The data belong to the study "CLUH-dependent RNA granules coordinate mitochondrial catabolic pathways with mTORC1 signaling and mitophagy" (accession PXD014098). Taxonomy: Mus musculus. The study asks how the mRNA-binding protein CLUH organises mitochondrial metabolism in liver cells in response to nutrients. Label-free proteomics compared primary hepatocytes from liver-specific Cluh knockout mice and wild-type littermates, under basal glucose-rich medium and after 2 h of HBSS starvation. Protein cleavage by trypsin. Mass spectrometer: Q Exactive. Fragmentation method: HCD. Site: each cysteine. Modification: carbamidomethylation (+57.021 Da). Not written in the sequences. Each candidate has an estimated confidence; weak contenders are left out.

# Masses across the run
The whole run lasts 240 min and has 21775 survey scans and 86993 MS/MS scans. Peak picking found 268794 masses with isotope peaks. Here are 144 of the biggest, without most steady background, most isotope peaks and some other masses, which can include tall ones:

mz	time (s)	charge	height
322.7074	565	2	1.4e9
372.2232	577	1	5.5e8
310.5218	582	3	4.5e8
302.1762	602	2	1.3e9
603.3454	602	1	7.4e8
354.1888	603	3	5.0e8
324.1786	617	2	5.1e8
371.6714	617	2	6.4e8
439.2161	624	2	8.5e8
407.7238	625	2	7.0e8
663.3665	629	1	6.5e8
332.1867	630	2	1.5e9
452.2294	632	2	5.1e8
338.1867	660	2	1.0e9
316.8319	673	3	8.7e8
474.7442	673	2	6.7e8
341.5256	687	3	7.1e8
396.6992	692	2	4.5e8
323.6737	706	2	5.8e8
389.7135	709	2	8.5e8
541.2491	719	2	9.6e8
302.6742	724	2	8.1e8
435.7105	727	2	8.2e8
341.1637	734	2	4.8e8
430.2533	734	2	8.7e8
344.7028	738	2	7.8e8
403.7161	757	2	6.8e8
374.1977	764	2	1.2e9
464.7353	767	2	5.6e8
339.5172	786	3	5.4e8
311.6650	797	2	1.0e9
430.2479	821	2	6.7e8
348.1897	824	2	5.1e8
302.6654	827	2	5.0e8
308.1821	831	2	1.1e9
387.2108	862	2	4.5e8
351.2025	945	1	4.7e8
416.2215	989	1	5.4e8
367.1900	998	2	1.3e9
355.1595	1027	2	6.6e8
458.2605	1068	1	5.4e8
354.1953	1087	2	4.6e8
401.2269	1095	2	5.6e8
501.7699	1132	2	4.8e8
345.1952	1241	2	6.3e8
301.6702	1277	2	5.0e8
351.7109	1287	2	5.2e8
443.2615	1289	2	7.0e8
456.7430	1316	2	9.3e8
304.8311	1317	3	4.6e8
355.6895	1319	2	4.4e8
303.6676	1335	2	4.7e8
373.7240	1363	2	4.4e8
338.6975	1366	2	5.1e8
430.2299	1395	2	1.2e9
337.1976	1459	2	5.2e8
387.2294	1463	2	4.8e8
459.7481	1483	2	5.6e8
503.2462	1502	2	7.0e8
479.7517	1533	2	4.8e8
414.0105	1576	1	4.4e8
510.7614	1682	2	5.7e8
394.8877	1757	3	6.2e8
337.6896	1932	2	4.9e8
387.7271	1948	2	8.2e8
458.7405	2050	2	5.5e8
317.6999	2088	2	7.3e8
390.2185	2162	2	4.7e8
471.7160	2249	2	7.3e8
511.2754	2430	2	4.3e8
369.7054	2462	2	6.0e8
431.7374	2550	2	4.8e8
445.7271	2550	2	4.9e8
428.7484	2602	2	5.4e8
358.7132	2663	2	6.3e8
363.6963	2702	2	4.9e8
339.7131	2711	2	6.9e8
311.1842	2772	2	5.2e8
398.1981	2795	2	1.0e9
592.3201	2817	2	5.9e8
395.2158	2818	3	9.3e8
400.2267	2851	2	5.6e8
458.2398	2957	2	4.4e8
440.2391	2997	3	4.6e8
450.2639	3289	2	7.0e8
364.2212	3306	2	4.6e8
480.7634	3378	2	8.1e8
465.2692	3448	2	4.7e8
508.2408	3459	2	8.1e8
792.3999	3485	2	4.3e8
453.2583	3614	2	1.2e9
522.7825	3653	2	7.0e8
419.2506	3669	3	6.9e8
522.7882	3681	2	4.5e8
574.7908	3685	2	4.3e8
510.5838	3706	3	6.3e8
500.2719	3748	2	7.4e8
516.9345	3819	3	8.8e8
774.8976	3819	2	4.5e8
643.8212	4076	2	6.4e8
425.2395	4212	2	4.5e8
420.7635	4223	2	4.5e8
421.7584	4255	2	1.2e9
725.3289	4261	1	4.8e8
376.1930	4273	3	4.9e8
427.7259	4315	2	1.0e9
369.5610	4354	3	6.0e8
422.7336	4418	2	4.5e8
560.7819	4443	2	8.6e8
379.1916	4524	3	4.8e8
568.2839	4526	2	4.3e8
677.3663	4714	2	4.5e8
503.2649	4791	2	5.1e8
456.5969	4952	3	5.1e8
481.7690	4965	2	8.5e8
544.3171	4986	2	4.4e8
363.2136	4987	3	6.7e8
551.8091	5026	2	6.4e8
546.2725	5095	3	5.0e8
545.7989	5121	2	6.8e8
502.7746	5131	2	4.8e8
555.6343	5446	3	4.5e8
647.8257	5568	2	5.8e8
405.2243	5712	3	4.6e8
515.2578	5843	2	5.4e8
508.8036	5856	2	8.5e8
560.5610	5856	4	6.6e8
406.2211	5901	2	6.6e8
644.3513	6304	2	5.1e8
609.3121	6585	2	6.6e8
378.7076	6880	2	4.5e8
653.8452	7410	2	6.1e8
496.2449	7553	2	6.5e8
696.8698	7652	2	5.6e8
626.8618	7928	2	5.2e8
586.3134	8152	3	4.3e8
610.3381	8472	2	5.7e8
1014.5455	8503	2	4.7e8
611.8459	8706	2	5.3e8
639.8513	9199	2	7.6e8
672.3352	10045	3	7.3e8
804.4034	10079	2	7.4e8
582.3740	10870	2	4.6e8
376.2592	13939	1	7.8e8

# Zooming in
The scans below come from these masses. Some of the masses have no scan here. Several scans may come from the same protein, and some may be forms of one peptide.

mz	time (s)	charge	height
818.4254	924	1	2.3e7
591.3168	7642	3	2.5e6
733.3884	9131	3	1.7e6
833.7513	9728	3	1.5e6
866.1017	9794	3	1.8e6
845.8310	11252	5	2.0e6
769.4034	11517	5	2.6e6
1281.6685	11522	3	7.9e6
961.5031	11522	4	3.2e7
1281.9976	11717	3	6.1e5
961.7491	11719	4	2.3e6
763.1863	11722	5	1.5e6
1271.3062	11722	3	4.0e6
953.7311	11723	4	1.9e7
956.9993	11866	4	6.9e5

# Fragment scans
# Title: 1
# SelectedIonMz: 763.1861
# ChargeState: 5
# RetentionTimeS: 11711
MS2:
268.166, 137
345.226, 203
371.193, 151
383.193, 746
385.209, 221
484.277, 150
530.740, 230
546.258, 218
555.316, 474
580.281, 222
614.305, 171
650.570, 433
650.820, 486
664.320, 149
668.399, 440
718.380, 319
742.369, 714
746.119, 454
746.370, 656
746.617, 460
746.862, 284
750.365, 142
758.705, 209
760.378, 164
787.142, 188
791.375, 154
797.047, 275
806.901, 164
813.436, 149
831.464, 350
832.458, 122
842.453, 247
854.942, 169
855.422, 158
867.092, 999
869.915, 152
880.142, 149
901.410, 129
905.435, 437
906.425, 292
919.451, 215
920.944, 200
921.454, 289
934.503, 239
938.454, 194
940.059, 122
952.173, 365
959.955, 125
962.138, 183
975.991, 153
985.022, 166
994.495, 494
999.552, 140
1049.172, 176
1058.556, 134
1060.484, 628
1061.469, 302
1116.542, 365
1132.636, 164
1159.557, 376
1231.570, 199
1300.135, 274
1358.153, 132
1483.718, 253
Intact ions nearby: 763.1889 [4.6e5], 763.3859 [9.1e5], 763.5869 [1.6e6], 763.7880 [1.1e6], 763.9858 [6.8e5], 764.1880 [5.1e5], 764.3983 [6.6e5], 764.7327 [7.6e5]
Top hit: AIAELGIYPAVDPLDSTSRIMDPNIVGNEHYDVAR - very likely, 90%
Source protein: ATP synthase F(1) complex catalytic subunit beta, mitochondrial (Atp5f1b, P56480)
Assigned peaks: y_3+ +VAR = 345.226, y_6+ +HYD = 760.378, y_9+ +GNE = 1060.484, y_9++ = 530.740, y_10+ +V = 1159.557, y_10++ = 580.281, y_13++ +PNI = 742.369, y_20+++ = 758.705, y_21+++ +D = 797.047, y_23++ +PL = 1300.135, y_23+++ = 867.092, y_24+++ +D = 905.435, y_25+++ +V = 938.454, y_26+++ +A = 962.138, y_27+++ +P = 994.495, b_4+ = 385.209, b_6+ +LG = 555.316, b_7+ +I = 668.399, b_8+ +Y = 831.464, b_10+ +PA = 999.552, y_14-NH3++ = 791.375, internal PAV = 268.166, internal AELG = 371.193, internal PAVD = 383.193

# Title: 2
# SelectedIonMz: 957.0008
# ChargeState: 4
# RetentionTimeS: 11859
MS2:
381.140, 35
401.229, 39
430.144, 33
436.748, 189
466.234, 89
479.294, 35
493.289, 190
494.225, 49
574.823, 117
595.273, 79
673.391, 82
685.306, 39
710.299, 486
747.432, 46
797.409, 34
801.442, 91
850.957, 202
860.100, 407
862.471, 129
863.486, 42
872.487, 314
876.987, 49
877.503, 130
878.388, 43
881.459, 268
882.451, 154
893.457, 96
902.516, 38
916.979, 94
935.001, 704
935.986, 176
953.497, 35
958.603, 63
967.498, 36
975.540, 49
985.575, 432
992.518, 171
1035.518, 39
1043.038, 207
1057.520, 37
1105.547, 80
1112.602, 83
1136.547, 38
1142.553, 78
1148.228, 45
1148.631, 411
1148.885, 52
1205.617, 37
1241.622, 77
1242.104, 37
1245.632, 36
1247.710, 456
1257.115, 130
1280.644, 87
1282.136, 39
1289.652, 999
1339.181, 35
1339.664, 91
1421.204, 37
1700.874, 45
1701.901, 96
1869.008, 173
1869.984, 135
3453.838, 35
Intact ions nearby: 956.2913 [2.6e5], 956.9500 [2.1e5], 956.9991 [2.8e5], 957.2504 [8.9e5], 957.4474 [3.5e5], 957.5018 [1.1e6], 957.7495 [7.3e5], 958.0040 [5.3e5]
Top hit: KGSITSVQAIYVPAD[Dehydrated]DLTDPAPATTFAHLDATTVLSR - long shot, 20% or KGSITSVQAIYVPADD[Dehydrated]LTDPAPATTFAHLDATTVLSR - long shot, 20% or another sequence or form - toss-up, 60%
Positional isomers that this scan does not fully resolve.
Source protein: ATP synthase F(1) complex catalytic subunit beta, mitochondrial (Atp5f1b, P56480), if the peptide is right
Assigned peaks under the best match: y_7+ = 747.432, y_8+ +D = 862.471, y_9+ +L = 975.540, y_10+ +H = 1112.602, y_16+ = 1700.874, y_16++ = 850.957, y_18+ +PA = 1869.008, y_18++ = 935.001, y_19++ +D = 992.518, y_20++ +T = 1043.038, y_23++ +D[Dehydrated]DL = 1205.617, y_25++ +PA = 1289.652, y_25+++ = 860.100, y_26++ +V = 1339.181, b_7+ = 673.391, b_8+ +Q = 801.442, b_8++ = 401.229, b_9+ +A = 872.487, b_9++ = 436.748, b_10+ +I = 985.575, b_10++ = 493.289, b_11+ +Y = 1148.631, b_11++ = 574.823, b_12+ +V = 1247.710, y_25-H2O++ = 1280.644, internal PAD[Dehydrated]D = 381.140, internal PAD[Dehydrated]DL = 494.225, internal PAD[Dehydrated]DLT = 595.273

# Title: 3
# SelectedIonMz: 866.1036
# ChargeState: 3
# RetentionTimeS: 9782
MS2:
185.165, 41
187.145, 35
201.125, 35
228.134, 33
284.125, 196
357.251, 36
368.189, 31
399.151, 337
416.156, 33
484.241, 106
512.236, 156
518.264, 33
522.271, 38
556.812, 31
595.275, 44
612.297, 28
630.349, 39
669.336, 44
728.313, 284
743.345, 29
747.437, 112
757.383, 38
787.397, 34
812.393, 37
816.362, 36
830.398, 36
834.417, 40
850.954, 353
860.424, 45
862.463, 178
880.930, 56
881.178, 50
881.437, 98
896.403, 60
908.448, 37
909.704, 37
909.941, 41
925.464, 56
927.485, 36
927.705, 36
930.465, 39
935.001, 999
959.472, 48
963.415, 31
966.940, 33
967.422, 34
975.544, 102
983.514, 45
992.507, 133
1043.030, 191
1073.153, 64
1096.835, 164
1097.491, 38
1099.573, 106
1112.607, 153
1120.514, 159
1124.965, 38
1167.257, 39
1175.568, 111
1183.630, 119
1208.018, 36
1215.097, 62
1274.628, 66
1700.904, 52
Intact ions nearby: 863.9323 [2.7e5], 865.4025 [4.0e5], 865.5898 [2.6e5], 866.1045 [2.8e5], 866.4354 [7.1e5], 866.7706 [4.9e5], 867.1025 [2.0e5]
Top hit: PADDLTDPAPATTFAHLDATTVLSR - very likely, 90%
Source protein: ATP synthase F(1) complex catalytic subunit beta, mitochondrial (Atp5f1b, P56480)
Assigned peaks: y_7+ = 747.437, y_8+ +D = 862.463, y_9+ +L = 975.544, y_10+ +H = 1112.607, y_10++ = 556.812, y_11+ +A = 1183.630, y_16+ = 1700.904, y_16++ = 850.954, y_18++ +PA = 935.001, y_19++ +D = 992.507, y_20++ +T = 1043.030, y_21++ +L = 1099.573, b_3+ +PAD = 284.125, b_4+ +D = 399.151, b_5+ +L = 512.236, b_7+ +TD = 728.313, b_9+ +PA = 896.403, y_19-H2O++ = 983.514, b_6-H2O+ = 595.275, a_5+ = 484.241, prec-NH3+++ = 860.424, internal TV = 201.125, internal PATTF = 518.264

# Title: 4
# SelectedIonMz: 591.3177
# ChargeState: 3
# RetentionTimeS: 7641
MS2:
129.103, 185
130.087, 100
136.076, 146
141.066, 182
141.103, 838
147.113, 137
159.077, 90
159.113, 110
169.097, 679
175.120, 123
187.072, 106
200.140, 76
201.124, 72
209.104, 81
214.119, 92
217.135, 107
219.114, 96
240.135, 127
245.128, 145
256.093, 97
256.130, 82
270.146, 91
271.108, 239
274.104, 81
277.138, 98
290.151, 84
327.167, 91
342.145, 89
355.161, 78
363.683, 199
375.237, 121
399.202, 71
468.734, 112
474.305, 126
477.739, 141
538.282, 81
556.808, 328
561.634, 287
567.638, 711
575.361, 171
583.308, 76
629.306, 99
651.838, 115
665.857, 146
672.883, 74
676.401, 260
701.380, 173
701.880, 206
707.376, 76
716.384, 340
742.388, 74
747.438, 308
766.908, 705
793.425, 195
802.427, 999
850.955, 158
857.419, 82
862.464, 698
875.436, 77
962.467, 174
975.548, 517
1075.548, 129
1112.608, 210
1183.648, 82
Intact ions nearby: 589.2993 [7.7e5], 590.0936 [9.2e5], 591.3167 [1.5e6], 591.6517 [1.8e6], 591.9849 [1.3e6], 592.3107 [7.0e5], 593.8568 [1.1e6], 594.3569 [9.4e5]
Relative to scan 3, the neutral mass is about 824.36 Da lighter. Recurring here: scan 3's y_7+, y_8+, y_9+, y_10+, y_10++, y_11+ and y_16++.
Top hit: APATTFAHLDATTVLSR - near certain, 99%
Source protein: ATP synthase F(1) complex catalytic subunit beta, mitochondrial (Atp5f1b, P56480)
Assigned peaks: y_1+ +R = 175.120, y_3+ +LS = 375.237, y_4+ +V = 474.305, y_6+ +TT = 676.401, y_7+ +A = 747.438, y_8+ +D = 862.464, y_9+ +L = 975.548, y_10+ +H = 1112.608, y_10++ = 556.808, y_11+ +A = 1183.648, y_12++ +F = 665.857, y_13++ +T = 716.384, y_14++ +T = 766.908, y_15++ +A = 802.427, y_16++ +P = 850.955, y_16+++ = 567.638, b_2+ +AP = 169.097, b_3+ +A = 240.135, b_8++ = 399.202, y_2-NH3+ = 245.128, y_13-H2O++ = 707.376, y_15-H2O++ = 793.425, a_2+ = 141.103, internal DA-CO = 159.077, internal DA = 187.072, internal TV = 201.124, internal AH = 209.104, internal FA = 219.114, internal PAT = 270.146

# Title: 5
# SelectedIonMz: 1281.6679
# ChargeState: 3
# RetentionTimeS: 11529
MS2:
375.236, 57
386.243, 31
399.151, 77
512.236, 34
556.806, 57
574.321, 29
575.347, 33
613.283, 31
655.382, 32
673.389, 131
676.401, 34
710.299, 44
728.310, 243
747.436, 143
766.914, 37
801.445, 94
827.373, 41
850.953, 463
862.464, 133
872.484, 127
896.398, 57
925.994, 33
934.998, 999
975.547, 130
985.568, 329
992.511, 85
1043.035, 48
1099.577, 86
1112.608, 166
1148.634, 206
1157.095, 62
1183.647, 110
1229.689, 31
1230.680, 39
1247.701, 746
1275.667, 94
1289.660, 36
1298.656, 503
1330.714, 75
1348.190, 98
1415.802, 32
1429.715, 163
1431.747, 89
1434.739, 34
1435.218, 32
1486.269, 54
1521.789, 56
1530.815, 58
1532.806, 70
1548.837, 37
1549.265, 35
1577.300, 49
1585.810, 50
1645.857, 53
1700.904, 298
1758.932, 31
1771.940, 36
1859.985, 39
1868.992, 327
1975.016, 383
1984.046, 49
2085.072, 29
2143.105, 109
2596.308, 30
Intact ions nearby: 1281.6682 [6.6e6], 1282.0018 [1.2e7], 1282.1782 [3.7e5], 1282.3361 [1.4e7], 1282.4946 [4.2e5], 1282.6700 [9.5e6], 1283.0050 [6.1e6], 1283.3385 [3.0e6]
Relative to scan 3, the neutral mass is about 1246.69 Da heavier. Recurring here: scan 3's y_10++, y_11+, y_16+, y_16++, y_18++, y_19++, y_20++ and y_21++. Moved by the same mass: that scan's b_3+ to 1530.815 (b_15+ here), b_4+ to 1645.857 (b_16+ here), b_5+ to 1758.932 (b_17+ here), b_7+ to 1975.016 (b_19+ here), b_9+ to 2143.105 (b_21+ here).
Top hit: KGSITSVQAIYVPADDLTDPAPATTFAHLDATTVLSR - near certain, 99%
Source protein: ATP synthase F(1) complex catalytic subunit beta, mitochondrial (Atp5f1b, P56480)
Assigned peaks: y_3+ +LSR = 375.236, y_5+ +TV = 575.347, y_6+ +T = 676.401, y_7+ +A = 747.436, y_8+ +D = 862.464, y_9+ +L = 975.547, y_10+ +H = 1112.608, y_10++ = 556.806, y_11+ +A = 1183.647, y_12+ +F = 1330.714, y_13+ +T = 1431.747, y_14+ +T = 1532.806, y_14++ = 766.914, y_16+ +PA = 1700.904, y_16++ = 850.953, y_17+ +A = 1771.940, y_18+ +P = 1868.992, y_18++ = 934.998, y_19++ +D = 992.511, y_20+ +T = 2085.072, y_20++ = 1043.035, y_21++ +L = 1099.577, y_22++ +D = 1157.095, y_25+ +PAD = 2596.308, y_25++ = 1298.656, y_26++ +V = 1348.190, y_27++ +Y = 1429.715, y_28++ +I = 1486.269, y_29++ +A = 1521.789, y_30++ +Q = 1585.810, b_4+ = 386.243, b_6+ +TS = 574.321, b_7+ +V = 673.389, b_8+ +Q = 801.445, b_9+ +A = 872.484, b_10+ +I = 985.568, b_11+ +Y = 1148.634, b_12+ +V = 1247.701, b_14+ +PA = 1415.802, b_15+ +D = 1530.815, b_16+ +D = 1645.857, b_17+ +L = 1758.932, b_18+ +T = 1859.985, b_19+ +D = 1975.016, b_21+ +PA = 2143.105, b_28++ = 1434.739, y_18-H2O++ = 925.994, y_25-H2O++ = 1289.660, y_30-NH3++ = 1577.300, b_7-H2O+ = 655.382, b_12-H2O+ = 1229.689, b_12-NH3+ = 1230.680, prec-H2O+++ = 1275.667, internal PADD = 399.151, internal PADDL = 512.236, internal PADDLT = 613.283

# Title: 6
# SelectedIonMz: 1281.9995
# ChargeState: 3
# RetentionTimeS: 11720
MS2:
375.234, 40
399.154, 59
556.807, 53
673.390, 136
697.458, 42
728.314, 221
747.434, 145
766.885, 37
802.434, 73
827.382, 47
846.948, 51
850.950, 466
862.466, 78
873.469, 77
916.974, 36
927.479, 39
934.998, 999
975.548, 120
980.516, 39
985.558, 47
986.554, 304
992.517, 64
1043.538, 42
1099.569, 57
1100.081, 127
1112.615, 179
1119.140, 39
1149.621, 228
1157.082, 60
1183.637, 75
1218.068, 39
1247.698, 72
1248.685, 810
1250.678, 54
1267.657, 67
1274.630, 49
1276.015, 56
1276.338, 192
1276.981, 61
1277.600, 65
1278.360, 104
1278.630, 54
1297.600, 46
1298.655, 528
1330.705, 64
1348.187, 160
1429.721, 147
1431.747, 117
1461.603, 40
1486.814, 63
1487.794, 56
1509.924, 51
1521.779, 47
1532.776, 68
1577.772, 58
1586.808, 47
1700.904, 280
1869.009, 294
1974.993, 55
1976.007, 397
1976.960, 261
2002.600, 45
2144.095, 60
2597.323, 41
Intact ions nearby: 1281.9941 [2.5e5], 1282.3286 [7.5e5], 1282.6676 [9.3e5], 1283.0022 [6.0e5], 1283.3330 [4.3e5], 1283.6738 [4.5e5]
Compared with scan 5, the neutral mass is about 0.99 Da heavier. Shared peaks include scan 5's y_18++, y_19++, y_21++, y_22++, y_25++, y_26++, y_27++ and y_29++. Shifted by that mass: scan 5's b_8+ to 802.434, b_9+ to 873.469, b_10+ to 986.554, b_11+ to 1149.621, b_12+ to 1248.685.
Top hit: KGSITSVQ[Deamidated]AIYVPADDLTDPAPATTFAHLDATTVLSR - near certain, 98%
Source protein: ATP synthase F(1) complex catalytic subunit beta, mitochondrial (Atp5f1b, P56480)
Assigned peaks: y_3+ +LSR = 375.234, y_7+ = 747.434, y_8+ +D = 862.466, y_9+ +L = 975.548, y_10+ +H = 1112.615, y_10++ = 556.807, y_11+ +A = 1183.637, y_12+ +F = 1330.705, y_13+ +T = 1431.747, y_16+ +PAT = 1700.904, y_16++ = 850.950, y_18+ +PA = 1869.009, y_18++ = 934.998, y_19++ +D = 992.517, y_21++ +LT = 1099.569, y_22++ +D = 1157.082, y_25++ +PAD = 1298.655, y_26++ +V = 1348.187, y_27++ +Y = 1429.721, y_29++ +AI = 1521.779, b_7+ = 673.390, b_8+ +Q[Deamidated] = 802.434, b_9+ +A = 873.469, b_10+ +I = 986.554, b_11+ +Y = 1149.621, b_12+ +V = 1248.685, b_19+ = 1976.007, b_21+ +PA = 2144.095, y_15-NH3+ = 1586.808, y_30-NH3++ = 1577.772, prec-H2O+++ = 1276.015, prec-NH3+++ = 1276.338, internal PADD = 399.154

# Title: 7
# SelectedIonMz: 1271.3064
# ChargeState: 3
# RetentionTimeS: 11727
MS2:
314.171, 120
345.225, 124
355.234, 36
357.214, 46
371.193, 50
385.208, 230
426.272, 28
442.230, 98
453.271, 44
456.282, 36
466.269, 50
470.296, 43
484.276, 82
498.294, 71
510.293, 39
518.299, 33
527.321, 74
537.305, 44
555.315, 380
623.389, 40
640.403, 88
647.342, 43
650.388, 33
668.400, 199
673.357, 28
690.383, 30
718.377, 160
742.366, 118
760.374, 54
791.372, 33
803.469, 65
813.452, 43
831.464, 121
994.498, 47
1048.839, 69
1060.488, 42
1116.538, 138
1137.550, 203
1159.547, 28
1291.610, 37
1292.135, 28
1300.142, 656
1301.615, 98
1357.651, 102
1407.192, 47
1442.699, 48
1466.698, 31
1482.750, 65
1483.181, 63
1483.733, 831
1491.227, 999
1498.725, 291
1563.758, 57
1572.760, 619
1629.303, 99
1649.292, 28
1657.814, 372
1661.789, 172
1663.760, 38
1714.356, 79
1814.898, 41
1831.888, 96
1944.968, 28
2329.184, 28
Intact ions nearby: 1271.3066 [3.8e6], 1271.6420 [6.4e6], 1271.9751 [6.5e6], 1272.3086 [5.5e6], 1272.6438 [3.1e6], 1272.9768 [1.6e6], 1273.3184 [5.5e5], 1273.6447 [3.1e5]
Same neutral mass as scan 1, at another charge and at about the same time. Shared peaks include scan 1's b_7+, b_8+, y_3+, y_6+, y_9+, y_10+, y_13++ and y_23++.
Top hit: AIAELGIYPAVDPLDSTSRIMDPNIVGNEHYDVAR - very likely, 90%
Source protein: ATP synthase F(1) complex catalytic subunit beta, mitochondrial (Atp5f1b, P56480)
Assigned peaks: y_3+ +VAR = 345.225, y_6+ +HYD = 760.374, y_9+ +GNE = 1060.488, y_10+ +V = 1159.547, y_13+ +PNI = 1483.733, y_13++ = 742.366, y_20++ = 1137.550, y_23++ +PLD = 1300.142, y_24++ +D = 1357.651, y_25++ +V = 1407.192, y_26++ +A = 1442.699, y_27++ +P = 1491.227, y_28++ +Y = 1572.760, y_29++ +I = 1629.303, y_30++ +G = 1657.814, y_31++ +L = 1714.356, b_4+ = 385.208, b_5+ +L = 498.294, b_6+ +G = 555.315, b_7+ +I = 668.400, b_8+ +Y = 831.464, b_22+ = 2329.184, y_13-NH3+ = 1466.698, y_14-NH3++ = 791.372, y_23-NH3++ = 1291.610, y_28-H2O++ = 1563.758, y_30-NH3++ = 1649.292, b_6-H2O+ = 537.305, b_7-H2O+ = 650.388, b_8-H2O+ = 813.452, a_4+ = 357.214, a_5+ = 470.296, a_6+ = 527.321, a_7+ = 640.403, a_8+ = 803.469, internal IAE = 314.171, internal AELG = 371.193

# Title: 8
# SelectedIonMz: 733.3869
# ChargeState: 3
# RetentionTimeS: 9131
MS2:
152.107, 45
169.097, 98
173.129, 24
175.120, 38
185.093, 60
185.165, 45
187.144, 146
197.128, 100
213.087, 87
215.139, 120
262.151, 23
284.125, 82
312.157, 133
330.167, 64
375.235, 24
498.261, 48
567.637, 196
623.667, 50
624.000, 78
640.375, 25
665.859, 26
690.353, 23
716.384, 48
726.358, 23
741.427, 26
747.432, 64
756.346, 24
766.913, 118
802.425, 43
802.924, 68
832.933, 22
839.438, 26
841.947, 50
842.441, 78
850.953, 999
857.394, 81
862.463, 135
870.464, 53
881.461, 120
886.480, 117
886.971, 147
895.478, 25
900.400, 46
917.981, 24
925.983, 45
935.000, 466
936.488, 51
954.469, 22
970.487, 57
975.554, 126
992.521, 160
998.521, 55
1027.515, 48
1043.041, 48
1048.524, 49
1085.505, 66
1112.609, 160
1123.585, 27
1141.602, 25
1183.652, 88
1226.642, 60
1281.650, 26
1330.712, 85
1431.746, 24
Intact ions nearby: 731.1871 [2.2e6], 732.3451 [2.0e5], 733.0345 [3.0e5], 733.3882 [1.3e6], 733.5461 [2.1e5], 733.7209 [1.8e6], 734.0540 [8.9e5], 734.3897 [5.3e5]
Relative to scan 3, this peptide measures about 398.15 Da lighter. The peaks in common include that scan's y_8+, y_9+, y_10+, y_11+, y_16++, y_18++, y_19++ and y_20++. Shifted by that mass: that scan's b_7+ to 330.167 (b_3+ here), b_9+ to 498.261 (b_5+ here).
Top hit: LTDPAPATTFAHLDATTVLSR - near certain, 99%
Source protein: ATP synthase F(1) complex catalytic subunit beta, mitochondrial (Atp5f1b, P56480)
Assigned peaks: y_1+ +R = 175.120, y_2+ +S = 262.151, y_3+ +L = 375.235, y_7+ = 747.432, y_8+ +D = 862.463, y_9+ +L = 975.554, y_10+ +H = 1112.609, y_11+ +A = 1183.652, y_12+ +F = 1330.712, y_12++ = 665.859, y_13+ +T = 1431.746, y_13++ = 716.384, y_14++ +T = 766.913, y_15++ +A = 802.425, y_16++ +P = 850.953, y_17++ +A = 886.480, y_18++ +P = 935.000, y_18+++ = 623.667, y_19++ +D = 992.521, y_20++ +T = 1043.041, b_2+ +LT = 215.139, b_3+ +D = 330.167, b_5+ +PA = 498.261, b_14++ = 726.358, y_16-H2O++ = 841.947, y_16-NH3++ = 842.441, y_18-H2O++ = 925.983, b_2-H2O+ = 197.128, b_3-H2O+ = 312.157, a_2+ = 187.144, internal PA = 169.097, internal DP-CO = 185.093, internal DP = 213.087, internal DPA = 284.125, y_18+++ 13C = 624.000, y_15++ 13C = 802.924

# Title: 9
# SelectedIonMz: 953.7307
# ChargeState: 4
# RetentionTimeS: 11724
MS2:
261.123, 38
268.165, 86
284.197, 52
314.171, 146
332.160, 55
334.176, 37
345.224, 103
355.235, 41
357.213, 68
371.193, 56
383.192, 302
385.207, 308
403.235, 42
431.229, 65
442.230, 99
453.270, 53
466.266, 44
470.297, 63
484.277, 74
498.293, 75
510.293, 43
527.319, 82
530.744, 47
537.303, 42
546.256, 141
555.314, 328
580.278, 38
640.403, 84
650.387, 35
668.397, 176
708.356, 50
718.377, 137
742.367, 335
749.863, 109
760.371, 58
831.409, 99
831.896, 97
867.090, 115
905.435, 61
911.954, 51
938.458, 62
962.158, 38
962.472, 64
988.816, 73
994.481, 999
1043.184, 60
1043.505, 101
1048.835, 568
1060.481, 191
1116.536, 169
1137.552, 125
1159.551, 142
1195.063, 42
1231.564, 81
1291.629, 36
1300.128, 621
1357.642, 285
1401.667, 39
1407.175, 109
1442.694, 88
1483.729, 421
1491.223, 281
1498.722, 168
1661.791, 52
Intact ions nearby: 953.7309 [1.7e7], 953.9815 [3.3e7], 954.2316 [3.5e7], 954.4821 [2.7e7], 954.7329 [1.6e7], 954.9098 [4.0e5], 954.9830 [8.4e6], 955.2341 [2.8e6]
The same neutral mass as scan 1, at another charge and at about the same time. Shared peaks include that scan's y_10+, y_10++, y_13++, y_23++, y_23+++, y_24+++, y_25+++ and y_27+++.
Top hit: AIAELGIYPAVDPLDSTSRIMDPNIVGNEHYDVAR - near certain, 98%
Source protein: ATP synthase F(1) complex catalytic subunit beta, mitochondrial (Atp5f1b, P56480)
Assigned peaks: y_3+ +VAR = 345.224, y_6+ +HYD = 760.371, y_9+ +GNE = 1060.481, y_9++ = 530.744, y_10+ +V = 1159.551, y_10++ = 580.278, y_13+ +PNI = 1483.729, y_13++ = 742.367, y_18++ = 1043.505, y_20++ +ST = 1137.552, y_21++ +D = 1195.063, y_23++ +PL = 1300.128, y_23+++ = 867.090, y_24++ +D = 1357.642, y_24+++ = 905.435, y_25++ +V = 1407.175, y_25+++ = 938.458, y_26++ +A = 1442.694, y_27++ +P = 1491.223, y_27+++ = 994.481, y_28+++ +Y = 1048.835, b_4+ = 385.207, b_5+ +L = 498.293, b_6+ +G = 555.314, b_7+ +I = 668.397, y_23-NH3++ = 1291.629, b_6-H2O+ = 537.303, b_7-H2O+ = 650.387, a_4+ = 357.213, a_5+ = 470.297, a_6+ = 527.319, a_7+ = 640.403, internal YP = 261.123, internal PAV = 268.165, internal LGI = 284.197, internal IAE = 314.171, internal YPA = 332.160, internal GIY = 334.176, internal AELG = 371.193, internal PAVD = 383.192, internal GIYP = 431.229

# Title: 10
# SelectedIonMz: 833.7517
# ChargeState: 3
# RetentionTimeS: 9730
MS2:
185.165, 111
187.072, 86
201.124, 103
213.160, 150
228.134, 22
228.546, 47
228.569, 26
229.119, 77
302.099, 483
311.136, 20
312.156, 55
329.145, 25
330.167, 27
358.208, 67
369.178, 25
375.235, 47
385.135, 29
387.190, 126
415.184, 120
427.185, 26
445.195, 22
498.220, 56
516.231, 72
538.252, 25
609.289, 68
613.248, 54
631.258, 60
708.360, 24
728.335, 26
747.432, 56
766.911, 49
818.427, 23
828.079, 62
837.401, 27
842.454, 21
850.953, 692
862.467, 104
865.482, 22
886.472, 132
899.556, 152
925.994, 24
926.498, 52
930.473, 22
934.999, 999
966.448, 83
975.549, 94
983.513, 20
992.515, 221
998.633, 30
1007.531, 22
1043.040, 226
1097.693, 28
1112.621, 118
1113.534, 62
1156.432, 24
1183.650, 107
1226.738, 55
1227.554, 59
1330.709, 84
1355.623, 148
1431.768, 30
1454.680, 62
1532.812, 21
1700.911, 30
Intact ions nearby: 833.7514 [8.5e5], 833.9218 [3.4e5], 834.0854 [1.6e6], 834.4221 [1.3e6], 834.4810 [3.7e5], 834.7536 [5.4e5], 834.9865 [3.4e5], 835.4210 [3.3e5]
Compared with scan 3, the neutral mass is about 97.06 Da lighter. The peaks in common include scan 3's y_9+, y_10+, y_11+, y_16+, y_16++, y_18++, y_19++ and y_20++. Shifted by that mass: scan 3's b_3+ to 187.072 (b_2+ here), b_4+ to 302.099 (b_3+ here), b_5+ to 415.184 (b_4+ here), b_7+ to 631.258 (b_6+ here).
Top hit: ADDLTDPAPATTFAHLDATTVLSR - near certain, 99%
Source protein: ATP synthase F(1) complex catalytic subunit beta, mitochondrial (Atp5f1b, P56480)
Assigned peaks: y_3+ +LSR = 375.235, y_7+ = 747.432, y_8+ +D = 862.467, y_9+ +L = 975.549, y_10+ +H = 1112.621, y_11+ +A = 1183.650, y_12+ +F = 1330.709, y_13+ +T = 1431.768, y_14+ +T = 1532.812, y_14++ = 766.911, y_16+ +PA = 1700.911, y_16++ = 850.953, y_17++ +A = 886.472, y_18++ +P = 934.999, y_19++ +D = 992.515, y_20++ +T = 1043.040, b_2+ +AD = 187.072, b_3+ +D = 302.099, b_4+ +L = 415.184, b_5+ +T = 516.231, b_6+ +D = 631.258, y_3-NH3+ = 358.208, y_18-H2O++ = 925.994, y_18-NH3++ = 926.498, y_19-H2O++ = 983.513, b_5-H2O+ = 498.220, b_6-H2O+ = 613.248, a_4+ = 387.190, prec-NH3+++ = 828.079, internal VL-CO = 185.165, internal TV = 201.124, internal VL = 213.160, internal DL = 229.119, internal DLT-H2O = 312.156, internal DLT = 330.167, internal DDLT = 445.195

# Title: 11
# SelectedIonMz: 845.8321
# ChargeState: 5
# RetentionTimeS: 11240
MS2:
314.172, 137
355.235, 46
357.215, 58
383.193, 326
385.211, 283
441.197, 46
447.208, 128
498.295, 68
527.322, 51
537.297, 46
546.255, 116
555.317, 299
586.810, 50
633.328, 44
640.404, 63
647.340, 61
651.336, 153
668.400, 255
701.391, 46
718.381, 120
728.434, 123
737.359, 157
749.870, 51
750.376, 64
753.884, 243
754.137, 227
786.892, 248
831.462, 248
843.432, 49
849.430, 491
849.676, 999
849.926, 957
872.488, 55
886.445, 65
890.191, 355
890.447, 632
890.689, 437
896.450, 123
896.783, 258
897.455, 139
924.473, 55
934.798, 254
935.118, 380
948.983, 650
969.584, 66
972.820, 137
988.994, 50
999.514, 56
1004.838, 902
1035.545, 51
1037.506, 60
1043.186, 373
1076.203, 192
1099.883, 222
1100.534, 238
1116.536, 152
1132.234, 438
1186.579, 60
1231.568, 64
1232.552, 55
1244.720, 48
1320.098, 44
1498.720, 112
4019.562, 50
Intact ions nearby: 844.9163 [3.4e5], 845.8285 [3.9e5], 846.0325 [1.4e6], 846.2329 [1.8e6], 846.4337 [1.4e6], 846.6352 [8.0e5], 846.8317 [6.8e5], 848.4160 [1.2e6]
Against scan 7, the neutral mass is about 413.23 Da heavier. The peaks in common include scan 7's b_4+, b_5+, b_6+, b_7+ and b_8+. Shifted by that mass, divided by the ion's charge: that scan's y_13++ to 948.983 (y_17++ here).
Top hit: AIAELGIYPAVDPLDSTSRIMDPNIVGN[Deamidated]EHYDVARGVQK - very likely, 95%
Source protein: ATP synthase F(1) complex catalytic subunit beta, mitochondrial (Atp5f1b, P56480)
Assigned peaks: y_8+ = 872.488, y_9+ +Y = 1035.545, y_10++ +H = 586.810, y_11++ +E = 651.336, y_13++ +GN[Deamidated] = 737.359, y_14++ +V = 786.892, y_15++ +I = 843.432, y_17++ +PN = 948.983, y_24+++ = 896.450, y_25+++ +D = 934.798, y_27+++ +PL = 1004.838, y_28+++ +D = 1043.186, y_29+++ +V = 1076.203, y_30+++ +A = 1099.883, y_31+++ +P = 1132.234, y_32+++ +Y = 1186.579, b_4+ = 385.211, b_5+ +L = 498.295, b_6+ +G = 555.317, b_7+ +I = 668.400, b_8+ +Y = 831.462, y_3-NH3+ = 357.215, b_6-H2O+ = 537.297, a_6+ = 527.322, a_7+ = 640.404, internal IAE = 314.172, internal PAVD = 383.193, internal DPLD = 441.197, y_24+++ 13C = 896.783

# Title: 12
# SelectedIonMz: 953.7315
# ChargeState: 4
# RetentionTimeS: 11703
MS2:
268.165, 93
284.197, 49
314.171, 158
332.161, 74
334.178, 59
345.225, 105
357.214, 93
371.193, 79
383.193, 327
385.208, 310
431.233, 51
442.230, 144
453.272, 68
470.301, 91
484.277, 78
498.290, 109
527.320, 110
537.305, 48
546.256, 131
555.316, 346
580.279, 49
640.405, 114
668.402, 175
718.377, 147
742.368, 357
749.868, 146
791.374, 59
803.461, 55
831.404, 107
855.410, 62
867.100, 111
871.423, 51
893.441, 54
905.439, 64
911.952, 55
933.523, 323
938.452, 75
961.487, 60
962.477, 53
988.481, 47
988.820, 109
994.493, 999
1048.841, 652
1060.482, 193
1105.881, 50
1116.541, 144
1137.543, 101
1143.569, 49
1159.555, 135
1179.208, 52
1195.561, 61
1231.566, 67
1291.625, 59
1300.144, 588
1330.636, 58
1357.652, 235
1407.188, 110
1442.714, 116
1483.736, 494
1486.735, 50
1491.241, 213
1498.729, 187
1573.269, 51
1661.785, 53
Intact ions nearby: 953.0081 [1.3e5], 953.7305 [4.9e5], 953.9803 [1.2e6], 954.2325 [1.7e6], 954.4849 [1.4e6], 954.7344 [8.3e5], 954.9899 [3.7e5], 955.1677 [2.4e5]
Same neutral mass as scan 7, in a different charge state and at about the same time. Shared peaks include that scan's y_13+, y_13++, y_20++, y_23++, y_24++, y_25++, y_26++ and y_27++.
Top hit: AIAELGIYPAVDPLDSTSRIMDPNIVGNEHYDVAR - very likely, 90%
Source protein: ATP synthase F(1) complex catalytic subunit beta, mitochondrial (Atp5f1b, P56480)
Assigned peaks: y_3+ +VAR = 345.225, y_9+ = 1060.482, y_10+ +V = 1159.555, y_10++ = 580.279, y_13+ +PNI = 1483.736, y_13++ = 742.368, y_20++ = 1137.543, y_23++ +PLD = 1300.144, y_23+++ = 867.100, y_24++ +D = 1357.652, y_24+++ = 905.439, y_25++ +V = 1407.188, y_25+++ = 938.452, y_26++ +A = 1442.714, y_27++ +P = 1491.241, y_27+++ = 994.493, y_28+++ +Y = 1048.841, b_4+ = 385.208, b_5+ +L = 498.290, b_6+ +G = 555.316, b_7+ +I = 668.402, y_7-H2O+ = 871.423, y_14-NH3++ = 791.374, y_23-NH3++ = 1291.625, b_6-H2O+ = 537.305, a_4+ = 357.214, a_5+ = 470.301, a_6+ = 527.320, a_7+ = 640.405, internal PAV = 268.165, internal LGI = 284.197, internal IAE = 314.171, internal YPA = 332.161, internal GIY = 334.178, internal AELG = 371.193, internal PAVD = 383.193, internal GIYP = 431.233

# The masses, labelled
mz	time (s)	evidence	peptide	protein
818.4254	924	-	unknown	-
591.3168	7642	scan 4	APATTFAHLDATTVLSR	Atp5f1b
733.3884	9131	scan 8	LTDPAPATTFAHLDATTVLSR	Atp5f1b
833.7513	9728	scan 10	ADDLTDPAPATTFAHLDATTVLSR	Atp5f1b
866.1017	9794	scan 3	PADDLTDPAPATTFAHLDATTVLSR	Atp5f1b
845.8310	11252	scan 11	AIAELGIYPAVDPLDSTSRIMDPNIVGN[Deamidated]EHYDVARGVQK	Atp5f1b
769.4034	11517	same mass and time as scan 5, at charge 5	KGSITSVQAIYVPADDLTDPAPATTFAHLDATTVLSR	Atp5f1b
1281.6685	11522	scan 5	KGSITSVQAIYVPADDLTDPAPATTFAHLDATTVLSR	Atp5f1b
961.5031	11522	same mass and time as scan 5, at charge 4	KGSITSVQAIYVPADDLTDPAPATTFAHLDATTVLSR	Atp5f1b
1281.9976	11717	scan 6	KGSITSVQ[Deamidated]AIYVPADDLTDPAPATTFAHLDATTVLSR	Atp5f1b
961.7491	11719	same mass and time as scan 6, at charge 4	KGSITSVQ[Deamidated]AIYVPADDLTDPAPATTFAHLDATTVLSR	Atp5f1b
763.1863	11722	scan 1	AIAELGIYPAVDPLDSTSRIMDPNIVGNEHYDVAR	Atp5f1b
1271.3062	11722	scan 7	AIAELGIYPAVDPLDSTSRIMDPNIVGNEHYDVAR	Atp5f1b
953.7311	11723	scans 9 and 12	AIAELGIYPAVDPLDSTSRIMDPNIVGNEHYDVAR	Atp5f1b
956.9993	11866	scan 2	KGSITSVQAIYVPAD[Dehydrated]DLTDPAPATTFAHLDATTVLSR (only a guess)	Atp5f1b, if the peptide is right

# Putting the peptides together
- Scans 1, 3, 4, 5, 6, 7, 8, 9, 10, 11 and 12: 7 peptides of ATP synthase F(1) complex catalytic subunit beta, mitochondrial (Atp5f1b, P56480). These scans cover residues 351-426 of its 529 residues. Scan 2 may belong here too.